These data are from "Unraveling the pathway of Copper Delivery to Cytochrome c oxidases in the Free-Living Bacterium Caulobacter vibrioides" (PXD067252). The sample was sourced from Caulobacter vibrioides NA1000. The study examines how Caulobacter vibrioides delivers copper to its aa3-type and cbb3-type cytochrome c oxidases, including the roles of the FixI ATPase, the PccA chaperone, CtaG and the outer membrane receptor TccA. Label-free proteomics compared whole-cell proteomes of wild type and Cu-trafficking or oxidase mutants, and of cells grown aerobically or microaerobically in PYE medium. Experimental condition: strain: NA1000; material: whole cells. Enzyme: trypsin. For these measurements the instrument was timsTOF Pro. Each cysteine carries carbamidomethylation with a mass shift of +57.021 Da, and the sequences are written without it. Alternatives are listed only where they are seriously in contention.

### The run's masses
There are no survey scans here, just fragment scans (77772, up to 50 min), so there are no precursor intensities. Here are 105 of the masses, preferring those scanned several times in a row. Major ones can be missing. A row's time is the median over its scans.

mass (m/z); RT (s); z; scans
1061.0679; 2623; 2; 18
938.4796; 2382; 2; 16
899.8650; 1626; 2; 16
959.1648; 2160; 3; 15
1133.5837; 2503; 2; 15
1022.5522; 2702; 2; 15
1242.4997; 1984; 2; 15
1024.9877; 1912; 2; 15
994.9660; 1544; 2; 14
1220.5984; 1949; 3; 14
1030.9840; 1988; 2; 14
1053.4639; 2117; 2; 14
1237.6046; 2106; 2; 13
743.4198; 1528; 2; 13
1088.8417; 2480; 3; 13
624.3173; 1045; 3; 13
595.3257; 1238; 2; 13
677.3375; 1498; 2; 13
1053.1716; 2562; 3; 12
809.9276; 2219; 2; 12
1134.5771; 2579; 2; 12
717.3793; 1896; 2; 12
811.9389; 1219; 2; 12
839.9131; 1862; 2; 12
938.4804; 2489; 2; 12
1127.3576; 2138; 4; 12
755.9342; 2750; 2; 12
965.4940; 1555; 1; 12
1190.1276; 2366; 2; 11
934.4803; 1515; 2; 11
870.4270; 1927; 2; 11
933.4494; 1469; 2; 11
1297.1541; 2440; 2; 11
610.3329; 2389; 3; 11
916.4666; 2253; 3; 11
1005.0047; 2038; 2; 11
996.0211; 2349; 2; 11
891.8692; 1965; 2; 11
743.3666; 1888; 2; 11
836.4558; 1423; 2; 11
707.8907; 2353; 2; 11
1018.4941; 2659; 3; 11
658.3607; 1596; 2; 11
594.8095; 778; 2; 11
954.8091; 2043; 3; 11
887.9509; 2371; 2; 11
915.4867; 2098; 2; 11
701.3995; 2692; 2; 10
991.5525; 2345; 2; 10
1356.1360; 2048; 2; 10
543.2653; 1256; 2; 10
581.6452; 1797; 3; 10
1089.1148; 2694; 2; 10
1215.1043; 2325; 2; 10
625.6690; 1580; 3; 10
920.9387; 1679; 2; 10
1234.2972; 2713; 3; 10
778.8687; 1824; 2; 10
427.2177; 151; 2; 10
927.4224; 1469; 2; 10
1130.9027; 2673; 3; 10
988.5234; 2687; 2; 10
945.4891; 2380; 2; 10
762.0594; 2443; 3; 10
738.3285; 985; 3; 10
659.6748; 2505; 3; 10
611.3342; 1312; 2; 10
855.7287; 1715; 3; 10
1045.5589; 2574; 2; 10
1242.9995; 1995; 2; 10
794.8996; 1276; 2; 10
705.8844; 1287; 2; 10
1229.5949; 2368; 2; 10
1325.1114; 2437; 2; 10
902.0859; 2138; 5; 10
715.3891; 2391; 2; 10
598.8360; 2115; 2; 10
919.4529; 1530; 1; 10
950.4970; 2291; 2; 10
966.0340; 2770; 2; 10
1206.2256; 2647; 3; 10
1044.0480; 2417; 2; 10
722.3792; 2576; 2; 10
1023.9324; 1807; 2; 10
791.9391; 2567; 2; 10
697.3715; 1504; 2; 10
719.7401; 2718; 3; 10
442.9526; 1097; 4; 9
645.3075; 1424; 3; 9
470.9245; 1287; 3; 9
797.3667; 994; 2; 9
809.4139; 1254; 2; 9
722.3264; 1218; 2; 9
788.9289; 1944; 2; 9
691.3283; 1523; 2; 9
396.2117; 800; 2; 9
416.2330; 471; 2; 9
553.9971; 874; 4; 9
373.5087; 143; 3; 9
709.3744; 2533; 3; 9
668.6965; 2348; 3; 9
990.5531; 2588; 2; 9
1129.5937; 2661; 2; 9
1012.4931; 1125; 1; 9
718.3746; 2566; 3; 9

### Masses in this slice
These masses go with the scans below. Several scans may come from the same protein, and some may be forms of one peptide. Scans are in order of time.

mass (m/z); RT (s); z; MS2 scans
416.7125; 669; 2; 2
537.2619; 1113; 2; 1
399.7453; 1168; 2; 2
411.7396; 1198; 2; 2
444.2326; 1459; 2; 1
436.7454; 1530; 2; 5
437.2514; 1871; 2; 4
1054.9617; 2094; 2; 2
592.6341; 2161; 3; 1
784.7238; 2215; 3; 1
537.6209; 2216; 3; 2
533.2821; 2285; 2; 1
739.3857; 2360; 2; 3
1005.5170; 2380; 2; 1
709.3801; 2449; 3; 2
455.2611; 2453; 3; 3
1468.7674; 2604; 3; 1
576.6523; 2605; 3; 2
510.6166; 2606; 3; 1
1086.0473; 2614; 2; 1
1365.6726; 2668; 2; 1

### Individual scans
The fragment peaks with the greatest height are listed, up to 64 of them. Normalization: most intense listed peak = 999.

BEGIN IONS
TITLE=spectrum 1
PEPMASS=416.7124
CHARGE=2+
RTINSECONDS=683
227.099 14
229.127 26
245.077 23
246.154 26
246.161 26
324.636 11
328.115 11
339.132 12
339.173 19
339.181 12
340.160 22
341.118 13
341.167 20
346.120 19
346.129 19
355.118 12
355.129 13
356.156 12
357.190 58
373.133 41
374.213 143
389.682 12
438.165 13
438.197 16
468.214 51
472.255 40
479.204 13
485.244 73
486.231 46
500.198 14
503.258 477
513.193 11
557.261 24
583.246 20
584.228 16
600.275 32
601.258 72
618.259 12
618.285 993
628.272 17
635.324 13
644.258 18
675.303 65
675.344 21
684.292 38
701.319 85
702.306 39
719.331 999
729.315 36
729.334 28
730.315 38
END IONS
Best match: LTDEQAR - 99%
Protein: DNA gyrase subunit A (gyrA, A0A0H3C8L4)
Peak assignments: 229.127 is y2-NH3, 245.077 is internal DE, 246.154 is y2, 357.190 is y3-NH3, 373.133 is internal DEQ, 374.213 is y3, 485.244 is y4-H2O, 486.231 is y4-NH3, 503.258 is y4, 600.275 is y5-H2O, 601.258 is y5-NH3, 618.285 is y5, 701.319 is y6-H2O, 702.306 is y6-NH3, 719.331 is y6

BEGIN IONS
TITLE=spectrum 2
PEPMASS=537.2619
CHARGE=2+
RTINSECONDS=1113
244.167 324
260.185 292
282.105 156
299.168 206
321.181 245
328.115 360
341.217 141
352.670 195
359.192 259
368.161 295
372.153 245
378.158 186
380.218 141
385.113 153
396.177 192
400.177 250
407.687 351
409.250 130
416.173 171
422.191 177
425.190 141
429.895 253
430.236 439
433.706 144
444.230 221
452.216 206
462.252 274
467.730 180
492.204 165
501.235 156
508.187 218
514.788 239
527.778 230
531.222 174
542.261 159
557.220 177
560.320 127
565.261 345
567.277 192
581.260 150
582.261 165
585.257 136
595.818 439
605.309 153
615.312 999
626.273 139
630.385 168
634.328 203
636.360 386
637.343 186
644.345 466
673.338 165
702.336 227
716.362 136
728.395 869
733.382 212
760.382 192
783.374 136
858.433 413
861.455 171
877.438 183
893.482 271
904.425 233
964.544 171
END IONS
Best match: DTEINAADPK - 99%
Protein: DUF1800 domain-containing protein (CCNA_02497, A0A0H3CAT6)
Peak assignments: 244.167 is y2, 328.115 is b3-H2O, 359.192 is y3, 372.153 is internal NAAD, 430.236 is y4, 615.312 is y6, 626.273 is b6-H2O, 728.395 is y7

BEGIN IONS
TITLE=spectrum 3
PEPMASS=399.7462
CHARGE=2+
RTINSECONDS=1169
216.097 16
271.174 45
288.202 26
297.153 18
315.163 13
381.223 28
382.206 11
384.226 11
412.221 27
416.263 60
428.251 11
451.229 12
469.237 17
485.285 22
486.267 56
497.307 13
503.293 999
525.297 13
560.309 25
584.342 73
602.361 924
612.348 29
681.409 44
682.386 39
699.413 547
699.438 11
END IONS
Best match: VPVSQIR - 99%
Protein: DNA gyrase subunit A (gyrA, A0A0H3C8L4)
Peak assignments: 216.097 is internal SQ, 271.174 is y2-NH3, 288.202 is y2, 297.153 is internal VSQ-H2O, 315.163 is internal VSQ, 412.221 is internal PVSQ, 416.263 is y3, 428.251 is internal VSQI, 485.285 is y4-H2O, 486.267 is y4-NH3, 503.293 is y4, 602.361 is y5, 681.409 is y6-H2O, 682.386 is y6-NH3, 699.413 is y6

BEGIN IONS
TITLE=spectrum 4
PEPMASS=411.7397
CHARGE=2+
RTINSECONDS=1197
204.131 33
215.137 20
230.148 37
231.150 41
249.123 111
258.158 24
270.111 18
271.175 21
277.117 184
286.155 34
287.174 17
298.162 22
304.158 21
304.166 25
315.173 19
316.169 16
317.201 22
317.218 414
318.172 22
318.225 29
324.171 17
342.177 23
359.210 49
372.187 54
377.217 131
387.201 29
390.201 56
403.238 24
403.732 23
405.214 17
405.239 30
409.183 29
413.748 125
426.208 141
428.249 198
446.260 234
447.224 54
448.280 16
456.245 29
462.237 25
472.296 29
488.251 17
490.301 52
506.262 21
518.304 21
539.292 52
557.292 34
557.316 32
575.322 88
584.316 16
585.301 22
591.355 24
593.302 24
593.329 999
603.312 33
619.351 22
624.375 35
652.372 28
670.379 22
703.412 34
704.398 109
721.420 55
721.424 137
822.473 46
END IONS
Best match: TKFELGK - 99%
Protein: DNA gyrase subunit A (gyrA, A0A0H3C8L4)
Peak assignments: 204.131 is y2, 230.148 is b2, 249.123 is internal FE-CO, 277.117 is internal FE, 317.218 is y3, 359.210 is b3-H2O, 377.217 is b3, 387.201 is internal KFE-H2O, 390.201 is internal FEL, 405.214 is internal KFE, 428.249 is y4-H2O, 446.260 is y4, 447.224 is internal FELG, 488.251 is b4-H2O, 506.262 is b4, 575.322 is y5-H2O, 593.329 is y5, 619.351 is b5, 703.412 is y6-H2O, 704.398 is y6-NH3, 721.424 is y6, 822.473 is p

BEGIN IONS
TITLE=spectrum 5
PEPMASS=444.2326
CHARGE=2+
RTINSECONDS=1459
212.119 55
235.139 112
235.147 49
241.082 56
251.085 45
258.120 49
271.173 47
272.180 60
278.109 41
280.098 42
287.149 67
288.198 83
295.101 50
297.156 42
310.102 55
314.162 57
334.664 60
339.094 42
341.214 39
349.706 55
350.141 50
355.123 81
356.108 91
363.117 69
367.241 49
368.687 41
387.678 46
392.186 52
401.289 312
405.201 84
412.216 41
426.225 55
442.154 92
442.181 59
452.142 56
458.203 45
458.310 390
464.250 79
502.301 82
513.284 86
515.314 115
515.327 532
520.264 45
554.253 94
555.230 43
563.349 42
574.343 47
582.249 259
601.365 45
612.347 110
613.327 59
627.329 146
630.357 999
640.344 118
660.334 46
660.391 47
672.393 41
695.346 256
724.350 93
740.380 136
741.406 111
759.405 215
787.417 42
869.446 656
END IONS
Best match: QEDGGLIR - 99%
Protein: DNA gyrase subunit A (gyrA, A0A0H3C8L4)
Peak assignments: 241.082 is b2-NH3, 271.173 is y2-NH3, 288.198 is y2, 355.123 is b3-H2O, 356.108 is b3-NH3, 401.289 is y3, 458.310 is y4, 515.327 is y5, 582.249 is b6-H2O, 612.347 is y6-H2O, 613.327 is y6-NH3, 630.357 is y6, 695.346 is b7-H2O, 759.405 is y7

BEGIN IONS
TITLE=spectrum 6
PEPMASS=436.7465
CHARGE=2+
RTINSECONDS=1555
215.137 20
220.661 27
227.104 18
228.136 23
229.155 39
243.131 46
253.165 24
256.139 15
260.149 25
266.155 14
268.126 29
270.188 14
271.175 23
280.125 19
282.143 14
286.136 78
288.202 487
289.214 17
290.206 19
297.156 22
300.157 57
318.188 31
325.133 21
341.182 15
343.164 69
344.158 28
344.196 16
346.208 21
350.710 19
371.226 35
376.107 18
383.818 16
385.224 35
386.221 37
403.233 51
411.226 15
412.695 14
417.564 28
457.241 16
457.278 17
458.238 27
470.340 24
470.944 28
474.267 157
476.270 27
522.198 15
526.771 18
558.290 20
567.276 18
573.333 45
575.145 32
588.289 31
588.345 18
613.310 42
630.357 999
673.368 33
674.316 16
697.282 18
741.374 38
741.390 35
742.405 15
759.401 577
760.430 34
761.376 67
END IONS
Best match: IEGVADIR - 99%
Protein: DNA gyrase subunit A (gyrA, A0A0H3C8L4)
Peak assignments: 215.137 is a2, 228.136 is internal GVA, 243.131 is b2, 271.175 is y2-NH3, 282.143 is b3-H2O, 288.202 is y2, 300.157 is b3, 343.164 is internal GVAD, 385.224 is y3-H2O, 403.233 is y3, 457.241 is y4-NH3, 474.267 is y4, 567.276 is b6-H2O, 573.333 is y5, 630.357 is y6, 741.390 is y7-H2O, 759.401 is y7

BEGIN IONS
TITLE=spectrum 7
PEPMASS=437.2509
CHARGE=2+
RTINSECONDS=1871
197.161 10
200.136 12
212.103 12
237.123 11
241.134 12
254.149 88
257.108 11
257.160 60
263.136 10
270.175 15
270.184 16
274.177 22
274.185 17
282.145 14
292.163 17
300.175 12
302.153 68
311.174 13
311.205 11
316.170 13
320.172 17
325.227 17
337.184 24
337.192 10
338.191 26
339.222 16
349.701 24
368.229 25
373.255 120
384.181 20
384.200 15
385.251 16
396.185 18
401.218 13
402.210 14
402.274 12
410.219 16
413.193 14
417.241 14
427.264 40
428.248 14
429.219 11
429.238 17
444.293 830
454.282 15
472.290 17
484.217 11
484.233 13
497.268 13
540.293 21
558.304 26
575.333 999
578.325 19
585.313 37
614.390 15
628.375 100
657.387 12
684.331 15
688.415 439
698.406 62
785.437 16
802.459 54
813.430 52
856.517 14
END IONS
Best match: ANIMAVVR - 99%
Protein: DNA gyrase subunit A (gyrA, A0A0H3C8L4)
Peak assignments: 257.160 is y2-NH3, 274.185 is y2, 282.145 is b3-NH3, 302.153 is internal MAV, 316.170 is internal IMA, 373.255 is y3, 401.218 is internal MAVV, 427.264 is y4-NH3, 428.248 is p-H2O²⁺, 444.293 is y4, 484.217 is b5-NH3, 558.304 is y5-NH3, 575.333 is y5, 688.415 is y6, 785.437 is y7-NH3, 802.459 is y7

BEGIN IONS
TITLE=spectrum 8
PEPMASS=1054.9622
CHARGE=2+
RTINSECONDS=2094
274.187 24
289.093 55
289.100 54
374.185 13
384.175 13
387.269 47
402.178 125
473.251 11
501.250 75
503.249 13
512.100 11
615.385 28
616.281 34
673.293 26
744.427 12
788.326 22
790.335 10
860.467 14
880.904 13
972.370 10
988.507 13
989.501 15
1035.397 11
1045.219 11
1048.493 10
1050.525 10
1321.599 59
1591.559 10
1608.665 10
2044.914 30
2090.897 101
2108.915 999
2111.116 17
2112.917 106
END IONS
Best match: CQIVDGDADM[+15.9949]EDEDLIVR - 99%
Protein: DNA gyrase subunit A (gyrA, A0A0H3C8L4)
Peak assignments: 274.187 is y2, 289.093 is b2, 374.185 is a3, 384.175 is b3-H2O, 387.269 is y3, 402.178 is b3, 473.251 is a4, 501.250 is b4, 615.385 is y5, 616.281 is b5, 673.293 is b6, 744.427 is y6, 788.326 is b7, 988.507 is y8, 1321.599 is y11, 1591.559 is b14-H2O, 1608.665 is y14, 2108.915 is p

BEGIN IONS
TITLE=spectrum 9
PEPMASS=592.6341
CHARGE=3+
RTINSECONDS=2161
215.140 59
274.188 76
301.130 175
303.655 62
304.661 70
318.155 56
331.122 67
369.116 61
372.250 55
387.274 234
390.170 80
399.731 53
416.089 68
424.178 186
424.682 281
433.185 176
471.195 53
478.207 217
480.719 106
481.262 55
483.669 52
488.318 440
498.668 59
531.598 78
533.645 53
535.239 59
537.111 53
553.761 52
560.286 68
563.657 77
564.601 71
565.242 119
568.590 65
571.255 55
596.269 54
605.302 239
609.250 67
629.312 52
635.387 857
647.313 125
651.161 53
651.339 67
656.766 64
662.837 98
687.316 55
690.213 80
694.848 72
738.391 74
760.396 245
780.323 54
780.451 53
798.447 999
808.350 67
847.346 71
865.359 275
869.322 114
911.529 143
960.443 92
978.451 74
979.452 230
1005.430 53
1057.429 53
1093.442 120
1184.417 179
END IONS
Best match: YHPHGDASIYFTLVR - 99%
Protein: DNA gyrase subunit A (gyrA, A0A0H3C8L4)
Peak assignments: 215.140 is internal TL, 274.188 is y2, 301.130 is b2, 387.274 is y3, 399.731 is y6²⁺, 424.178 is b8-H2O²⁺, 433.185 is b8²⁺, 478.207 is internal PHGDA, 480.719 is b9-H2O²⁺, 488.318 is y4, 535.239 is b4, 571.255 is b10²⁺, 635.387 is y5, 738.391 is y13²⁺, 780.451 is y6-H2O, 798.447 is y6, 847.346 is b8-H2O, 865.359 is b8, 911.529 is y7, 960.443 is b9-H2O, 978.451 is b9

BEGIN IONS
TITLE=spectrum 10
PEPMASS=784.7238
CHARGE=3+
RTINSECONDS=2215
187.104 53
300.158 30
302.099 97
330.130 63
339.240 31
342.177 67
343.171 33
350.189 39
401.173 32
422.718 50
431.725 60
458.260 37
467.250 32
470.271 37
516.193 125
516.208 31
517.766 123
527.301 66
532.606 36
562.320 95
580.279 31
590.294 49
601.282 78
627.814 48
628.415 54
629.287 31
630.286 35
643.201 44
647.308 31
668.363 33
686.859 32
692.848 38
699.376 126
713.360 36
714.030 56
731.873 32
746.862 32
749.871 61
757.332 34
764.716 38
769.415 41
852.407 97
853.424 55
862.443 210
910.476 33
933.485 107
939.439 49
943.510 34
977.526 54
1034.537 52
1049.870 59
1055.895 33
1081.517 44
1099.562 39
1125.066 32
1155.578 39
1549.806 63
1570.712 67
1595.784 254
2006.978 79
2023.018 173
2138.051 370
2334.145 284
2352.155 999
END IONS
Best match: DVDADIKPLMGYTAYHSQLSK - 99%
Protein: DUF1800 domain-containing protein (CCNA_02497, A0A0H3CAT6)
Peak assignments: 187.104 is a2, 300.158 is internal ADI, 302.099 is internal DAD, 330.130 is b3, 339.240 is internal IKP, 350.189 is y6²⁺, 401.173 is b4, 422.718 is y7-H2O²⁺, 431.725 is y7²⁺, 458.260 is y4-NH3, 467.250 is y8²⁺, 516.193 is b5, 517.766 is y9²⁺, 562.320 is y5, 590.294 is y10-H2O²⁺, 601.282 is a6, 627.814 is y11²⁺, 629.287 is b6, 699.376 is y6, 713.360 is y19³⁺, 749.871 is y13²⁺, 853.424 is y15-H2O²⁺, 862.443 is y7, 910.476 is y16-NH3²⁺, 933.485 is y8, 939.439 is b17²⁺, 1034.537 is y9, 1081.517 is b10-NH3, 1155.578 is b11, 1595.784 is y14, 2023.018 is y18, 2138.051 is y19, 2352.155 is p

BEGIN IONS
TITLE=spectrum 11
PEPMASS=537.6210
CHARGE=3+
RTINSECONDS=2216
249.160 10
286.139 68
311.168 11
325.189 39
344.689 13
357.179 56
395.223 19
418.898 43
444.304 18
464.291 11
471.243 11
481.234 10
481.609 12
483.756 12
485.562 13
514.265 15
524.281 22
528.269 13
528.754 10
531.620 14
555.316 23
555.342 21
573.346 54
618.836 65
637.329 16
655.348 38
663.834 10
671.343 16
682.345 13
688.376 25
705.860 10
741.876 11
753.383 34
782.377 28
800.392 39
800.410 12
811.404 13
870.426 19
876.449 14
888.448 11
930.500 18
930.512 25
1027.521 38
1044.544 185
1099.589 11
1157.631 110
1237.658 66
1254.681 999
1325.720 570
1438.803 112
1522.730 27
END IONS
Best match: GDIAPINIEDELRR - 99%
Protein: DNA gyrase subunit A (gyrA, A0A0H3C8L4)
Peak assignments: 286.139 is b3, 325.189 is internal PIN, 344.689 is y5²⁺, 357.179 is b4, 444.304 is y3, 514.265 is y8-NH3²⁺, 531.620 is p-H2O³⁺, 555.342 is y4-H2O, 573.346 is y4, 618.836 is y10-H2O²⁺, 671.343 is y5-NH3, 682.345 is internal PINIED, 688.376 is y5, 800.392 is y6-NH3, 930.500 is y7, 1027.521 is y8-NH3, 1044.544 is y8, 1157.631 is y9, 1237.658 is y10-NH3, 1254.681 is y10, 1325.720 is y11, 1438.803 is y12

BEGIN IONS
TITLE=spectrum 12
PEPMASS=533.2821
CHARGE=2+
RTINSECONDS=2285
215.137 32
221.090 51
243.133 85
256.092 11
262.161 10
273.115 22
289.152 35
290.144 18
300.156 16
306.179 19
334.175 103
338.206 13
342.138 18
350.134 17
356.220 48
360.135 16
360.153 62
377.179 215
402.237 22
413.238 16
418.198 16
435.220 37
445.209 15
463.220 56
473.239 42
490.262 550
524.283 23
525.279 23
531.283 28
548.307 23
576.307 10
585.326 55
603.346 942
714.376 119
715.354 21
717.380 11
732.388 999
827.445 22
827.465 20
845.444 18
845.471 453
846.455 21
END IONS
Best match: GYLELLSDR - 99%
Protein: DNA gyrase subunit A (gyrA, A0A0H3C8L4)
Peak assignments: 215.137 is internal LE-CO, 221.090 is b2, 243.133 is internal LE, 273.115 is y2-NH3, 290.144 is y2, 306.179 is a3, 334.175 is b3, 338.206 is internal LEL-H2O, 356.220 is internal LEL, 360.153 is y3-NH3, 377.179 is y3, 445.209 is b4-H2O, 463.220 is b4, 473.239 is y4-NH3, 490.262 is y4, 524.283 is p-H2O²⁺, 548.307 is a5, 576.307 is b5, 585.326 is y5-H2O, 603.346 is y5, 714.376 is y6-H2O, 715.354 is y6-NH3, 732.388 is y6, 827.465 is y7-H2O, 845.471 is y7

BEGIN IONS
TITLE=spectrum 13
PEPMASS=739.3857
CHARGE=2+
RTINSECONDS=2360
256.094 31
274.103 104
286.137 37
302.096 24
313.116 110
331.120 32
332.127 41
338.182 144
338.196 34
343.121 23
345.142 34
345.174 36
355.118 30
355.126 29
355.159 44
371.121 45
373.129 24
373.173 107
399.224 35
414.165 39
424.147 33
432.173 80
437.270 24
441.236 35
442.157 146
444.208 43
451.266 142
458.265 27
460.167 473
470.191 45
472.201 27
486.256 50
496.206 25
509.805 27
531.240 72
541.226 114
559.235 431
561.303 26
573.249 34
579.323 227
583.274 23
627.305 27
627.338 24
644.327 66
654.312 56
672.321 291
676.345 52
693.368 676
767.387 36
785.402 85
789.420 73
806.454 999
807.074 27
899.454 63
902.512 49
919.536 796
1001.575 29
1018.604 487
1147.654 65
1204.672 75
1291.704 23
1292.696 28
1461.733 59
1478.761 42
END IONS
Best match: DASGEVILNQLYR - 99%
Protein: DNA gyrase subunit A (gyrA, A0A0H3C8L4)
Peak assignments: 256.094 is b3-H2O, 274.103 is b3, 286.137 is internal GEV, 313.116 is b4-H2O, 338.182 is y2, 345.142 is internal ASGE, 373.173 is internal SGEV, 399.224 is internal GEVI, 432.173 is a5, 442.157 is b5-H2O, 451.266 is y3, 460.167 is b5, 509.805 is y8²⁺, 531.240 is a6, 541.226 is b6-H2O, 559.235 is b6, 579.323 is y4, 644.327 is a7, 654.312 is b7-H2O, 672.321 is b7, 676.345 is y5-NH3, 693.368 is y5, 767.387 is b8-H2O, 785.402 is b8, 789.420 is y6-NH3, 806.454 is y6, 899.454 is b9, 902.512 is y7-NH3, 919.536 is y7, 1001.575 is y8-NH3, 1018.604 is y8, 1147.654 is y9, 1204.672 is y10, 1291.704 is y11, 1292.696 is y11 iso1

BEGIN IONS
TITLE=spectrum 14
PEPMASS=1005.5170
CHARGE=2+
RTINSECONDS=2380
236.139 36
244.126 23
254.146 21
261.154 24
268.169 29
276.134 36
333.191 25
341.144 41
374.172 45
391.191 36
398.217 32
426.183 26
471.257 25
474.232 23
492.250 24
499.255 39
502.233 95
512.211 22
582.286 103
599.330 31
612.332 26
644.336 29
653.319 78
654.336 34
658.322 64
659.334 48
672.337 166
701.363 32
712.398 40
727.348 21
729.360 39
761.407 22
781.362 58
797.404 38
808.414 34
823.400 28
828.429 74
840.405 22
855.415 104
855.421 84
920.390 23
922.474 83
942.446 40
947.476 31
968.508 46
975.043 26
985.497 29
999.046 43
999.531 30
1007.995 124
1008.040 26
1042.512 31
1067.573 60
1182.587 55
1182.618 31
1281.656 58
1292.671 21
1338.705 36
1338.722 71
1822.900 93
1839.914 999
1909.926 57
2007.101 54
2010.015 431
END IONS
Best match: VAPEFQGVDVLTTASYANK - 99%
Protein: DUF1800 domain-containing protein (CCNA_02497, A0A0H3CAT6)
Peak assignments: 244.126 is y2-NH3, 261.154 is y2, 268.169 is b3, 276.134 is internal FQ, 374.172 is internal PEF, 502.233 is internal PEFQ, 582.286 is y5, 653.319 is y6, 654.336 is b6-H2O, 658.322 is internal PEFQGV, 672.337 is b6, 701.363 is a7, 729.360 is b7, 828.429 is b8, 855.421 is y8, 947.476 is y18-NH3²⁺, 968.508 is y9, 1042.512 is b10, 1067.573 is y10, 1182.587 is y11, 1281.656 is y12, 1338.705 is y13, 1822.900 is y17-NH3, 1839.914 is y17, 2010.015 is p

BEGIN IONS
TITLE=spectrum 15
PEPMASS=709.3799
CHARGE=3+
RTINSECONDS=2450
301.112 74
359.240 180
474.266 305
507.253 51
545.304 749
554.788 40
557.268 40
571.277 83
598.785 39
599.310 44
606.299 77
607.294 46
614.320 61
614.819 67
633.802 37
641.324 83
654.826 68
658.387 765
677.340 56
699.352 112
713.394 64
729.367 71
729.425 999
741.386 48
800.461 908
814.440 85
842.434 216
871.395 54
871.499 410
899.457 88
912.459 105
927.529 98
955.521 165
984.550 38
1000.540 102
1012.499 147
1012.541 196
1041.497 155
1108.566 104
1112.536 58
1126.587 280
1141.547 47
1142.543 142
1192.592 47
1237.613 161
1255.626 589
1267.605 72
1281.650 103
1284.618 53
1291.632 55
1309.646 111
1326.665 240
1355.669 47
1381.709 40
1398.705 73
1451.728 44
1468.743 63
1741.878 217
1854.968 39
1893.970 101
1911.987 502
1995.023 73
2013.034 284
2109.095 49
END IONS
Best match: LTGLGRDEIGNEAAALADAIR - 99%
Protein: DNA gyrase subunit A (gyrA, A0A0H3C8L4)
Peak assignments: 301.112 is internal GNE, 359.240 is y3, 474.266 is y4, 545.304 is y5, 554.788 is b11-H2O²⁺, 654.826 is b13-H2O²⁺, 658.387 is y6, 699.352 is b14²⁺, 713.394 is b7, 729.425 is y7, 800.461 is y8, 814.440 is a8, 842.434 is b8, 871.499 is y9, 927.529 is a9, 955.521 is b9, 984.550 is a10, 1000.540 is y10, 1012.541 is b10, 1108.566 is b11-H2O, 1126.587 is b11, 1237.613 is b12-H2O, 1255.626 is b12, 1309.646 is b13-NH3, 1326.665 is b13, 1468.743 is b15, 1741.878 is y17, 1854.968 is y18, 1893.970 is y19-H2O, 1911.987 is y19, 1995.023 is y20-H2O, 2013.034 is y20

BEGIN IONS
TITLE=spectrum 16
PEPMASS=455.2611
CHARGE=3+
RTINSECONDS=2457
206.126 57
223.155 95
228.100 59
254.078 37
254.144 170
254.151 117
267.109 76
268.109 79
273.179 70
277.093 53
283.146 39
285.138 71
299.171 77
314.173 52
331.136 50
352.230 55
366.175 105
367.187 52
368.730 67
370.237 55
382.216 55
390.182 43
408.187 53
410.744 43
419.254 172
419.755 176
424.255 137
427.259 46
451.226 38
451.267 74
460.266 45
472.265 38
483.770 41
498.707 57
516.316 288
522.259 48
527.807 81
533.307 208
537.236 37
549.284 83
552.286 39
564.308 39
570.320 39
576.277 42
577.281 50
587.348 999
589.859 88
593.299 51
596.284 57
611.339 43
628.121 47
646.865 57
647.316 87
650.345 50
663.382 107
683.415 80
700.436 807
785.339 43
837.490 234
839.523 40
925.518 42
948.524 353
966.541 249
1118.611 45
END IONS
Best match: ANLVEHIAELVR - 99%
Protein: DNA gyrase subunit A (gyrA, A0A0H3C8L4)
Peak assignments: 267.109 is internal EH, 299.171 is b3, 314.173 is internal IAE, 410.744 is y7-NH3²⁺, 419.254 is y7²⁺, 419.755 is y7²⁺ iso1, 427.259 is internal IAEL, 483.770 is y8²⁺, 516.316 is y4, 533.307 is y9²⁺, 570.320 is y5-NH3, 587.348 is y5, 589.859 is y10²⁺, 646.865 is y11²⁺, 647.316 is b6-NH3, 683.415 is y6-NH3, 700.436 is y6, 837.490 is y7, 948.524 is y8-H2O, 966.541 is y8

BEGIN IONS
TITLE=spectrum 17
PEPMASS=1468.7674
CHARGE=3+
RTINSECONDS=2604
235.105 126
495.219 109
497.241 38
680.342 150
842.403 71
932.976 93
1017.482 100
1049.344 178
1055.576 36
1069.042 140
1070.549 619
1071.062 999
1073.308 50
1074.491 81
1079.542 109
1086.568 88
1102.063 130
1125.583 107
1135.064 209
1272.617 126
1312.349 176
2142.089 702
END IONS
Best match: no peptide assigned

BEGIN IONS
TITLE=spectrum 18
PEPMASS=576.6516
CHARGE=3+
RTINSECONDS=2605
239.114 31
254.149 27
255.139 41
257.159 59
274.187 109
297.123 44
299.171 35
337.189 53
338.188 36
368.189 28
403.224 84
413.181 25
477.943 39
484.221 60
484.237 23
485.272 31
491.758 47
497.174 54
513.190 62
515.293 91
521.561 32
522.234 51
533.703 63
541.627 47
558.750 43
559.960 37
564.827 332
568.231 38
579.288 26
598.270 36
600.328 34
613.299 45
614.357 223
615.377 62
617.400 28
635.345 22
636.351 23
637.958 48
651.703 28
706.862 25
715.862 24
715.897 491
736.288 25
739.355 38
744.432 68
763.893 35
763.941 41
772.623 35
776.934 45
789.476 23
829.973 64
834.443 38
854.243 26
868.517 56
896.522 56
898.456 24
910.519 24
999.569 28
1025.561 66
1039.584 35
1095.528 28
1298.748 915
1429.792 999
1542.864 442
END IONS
Relative to scan 7, the neutral mass is about 854.45 Da heavier. Recurring here: that scan's y2. Shifted by that mass: that scan's y4 to 1298.748 (y11 here), y5 to 1429.792 (y12 here), y6 to 1542.864 (y13 here).
Best match: ANIMAVVREELVEVR - 99%
Protein: DNA gyrase subunit A (gyrA, A0A0H3C8L4)
Peak assignments: 257.159 is y2-NH3, 274.187 is y2, 299.171 is b3, 403.224 is y3, 413.181 is b4-NH3, 484.221 is b5-NH3, 485.272 is y4-NH3, 515.293 is y8²⁺, 564.827 is y9²⁺, 600.328 is b6, 614.357 is y10²⁺, 615.377 is y5, 744.432 is y6, 1298.748 is y11, 1429.792 is y12, 1542.864 is y13

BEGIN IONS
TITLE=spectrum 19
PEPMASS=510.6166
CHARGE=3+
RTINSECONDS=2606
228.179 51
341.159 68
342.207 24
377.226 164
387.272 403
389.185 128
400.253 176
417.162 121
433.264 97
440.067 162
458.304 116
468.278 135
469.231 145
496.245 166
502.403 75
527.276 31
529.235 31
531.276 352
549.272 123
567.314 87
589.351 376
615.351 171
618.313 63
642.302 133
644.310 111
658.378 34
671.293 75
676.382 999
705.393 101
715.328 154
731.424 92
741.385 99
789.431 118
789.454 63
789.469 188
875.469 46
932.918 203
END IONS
Best match: LLDGDQVISMAVLR - 99%
Protein: DNA gyrase subunit A (gyrA, A0A0H3C8L4)
Peak assignments: 342.207 is b3, 387.272 is y3, 389.185 is internal SMAV, 458.304 is y4, 496.245 is b5-H2O, 589.351 is y5, 642.302 is b6, 658.378 is y6-H2O, 676.382 is y6, 741.385 is b7, 789.469 is y7

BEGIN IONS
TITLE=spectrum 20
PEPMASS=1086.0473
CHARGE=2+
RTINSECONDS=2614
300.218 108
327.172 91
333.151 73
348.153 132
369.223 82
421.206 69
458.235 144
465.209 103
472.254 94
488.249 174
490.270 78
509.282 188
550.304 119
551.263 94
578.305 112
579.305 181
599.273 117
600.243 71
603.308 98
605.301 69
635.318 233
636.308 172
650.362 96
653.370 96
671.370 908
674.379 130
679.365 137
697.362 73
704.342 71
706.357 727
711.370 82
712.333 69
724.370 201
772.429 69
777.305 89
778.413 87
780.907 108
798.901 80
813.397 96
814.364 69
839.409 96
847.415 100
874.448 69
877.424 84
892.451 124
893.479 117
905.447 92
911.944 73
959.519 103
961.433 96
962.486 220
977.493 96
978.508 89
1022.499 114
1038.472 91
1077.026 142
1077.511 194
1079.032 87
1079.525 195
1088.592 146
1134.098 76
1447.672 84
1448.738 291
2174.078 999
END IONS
Best match: TFLGASFPAYSAWTPPAGTTK - 90%
Protein: DUF1800 domain-containing protein (CCNA_02497, A0A0H3CAT6)
Peak assignments: 472.254 is b5-H2O, 490.270 is b5, 653.370 is y7-H2O, 671.370 is y7, 706.357 is b7-H2O, 724.370 is b7, 772.429 is y8, 874.448 is b9-H2O, 892.451 is b9, 905.447 is y18²⁺, 1077.026 is p-H2O²⁺, 1077.511 is p-NH3²⁺

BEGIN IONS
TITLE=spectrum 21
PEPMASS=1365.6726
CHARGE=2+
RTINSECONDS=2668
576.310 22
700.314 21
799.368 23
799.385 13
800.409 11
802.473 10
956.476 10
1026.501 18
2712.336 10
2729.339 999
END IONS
Best match: LDEGDGIVGVAVCNADQDVLLTTAAGR picked at isotope +1 - 40% / LDEGDGIVGVAVCN[+0.9840]ADQDVLLTTAAGR - 10% / LDEGDGIVGVAVCNADQ[+0.9840]DVLLTTAAGR - 5%
Protein: DNA gyrase subunit A (gyrA, A0A0H3C8L4), if the peptide is right
Peak assignments, taking the likeliest candidate: 576.310 is y6, 700.314 is b7, 799.385 is b8, 802.473 is y8, 1026.501 is b11, 2729.339 is p

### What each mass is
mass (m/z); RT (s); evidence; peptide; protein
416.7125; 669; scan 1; LTDEQAR; gyrA
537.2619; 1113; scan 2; DTEINAADPK; DUF1800 domain-containing protein (A0A0H3CAT6)
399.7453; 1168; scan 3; VPVSQIR; gyrA
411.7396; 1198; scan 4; TKFELGK; gyrA
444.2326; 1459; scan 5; QEDGGLIR; gyrA
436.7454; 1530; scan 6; IEGVADIR; gyrA
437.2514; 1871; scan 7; ANIMAVVR; gyrA
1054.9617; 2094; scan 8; CQIVDGDADM[+15.9949]EDEDLIVR; gyrA
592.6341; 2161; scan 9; YHPHGDASIYFTLVR; gyrA
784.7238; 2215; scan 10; DVDADIKPLMGYTAYHSQLSK; DUF1800 domain-containing protein (A0A0H3CAT6)
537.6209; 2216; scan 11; GDIAPINIEDELRR; gyrA
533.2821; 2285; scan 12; GYLELLSDR; gyrA
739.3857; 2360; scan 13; DASGEVILNQLYR; gyrA
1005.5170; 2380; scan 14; VAPEFQGVDVLTTASYANK; DUF1800 domain-containing protein (A0A0H3CAT6)
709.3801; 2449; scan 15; LTGLGRDEIGNEAAALADAIR; gyrA
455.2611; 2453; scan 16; ANLVEHIAELVR; gyrA
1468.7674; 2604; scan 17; unlabelled; -
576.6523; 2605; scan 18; ANIMAVVREELVEVR; gyrA
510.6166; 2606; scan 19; LLDGDQVISMAVLR; gyrA
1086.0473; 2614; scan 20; TFLGASFPAYSAWTPPAGTTK; DUF1800 domain-containing protein (A0A0H3CAT6)
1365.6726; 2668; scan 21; LDEGDGIVGVAVCNADQDVLLTTAAGR picked at isotope +1 (only a guess); gyrA, if the peptide is right

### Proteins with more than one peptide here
- Scans 1, 3, 4, 5, 6, 7, 8, 9, 11, 12, 13, 15, 16, 18 and 19: 15 peptides of DNA gyrase subunit A (gyrA, A0A0H3C8L4). These scans cover residues 15-28, 86-100, 279-290, 294-301, 318-330, 374-380, 442-456, 466-510, 519-536, 730-743 and 868-874 of its 919 residues. Scan 21 may belong here too.
- Scans 2, 10, 14 and 20: 4 peptides of DUF1800 domain-containing protein (CCNA_02497, A0A0H3CAT6). These scans cover residues 111-120, 288-329 and 483-501 of its 601 residues.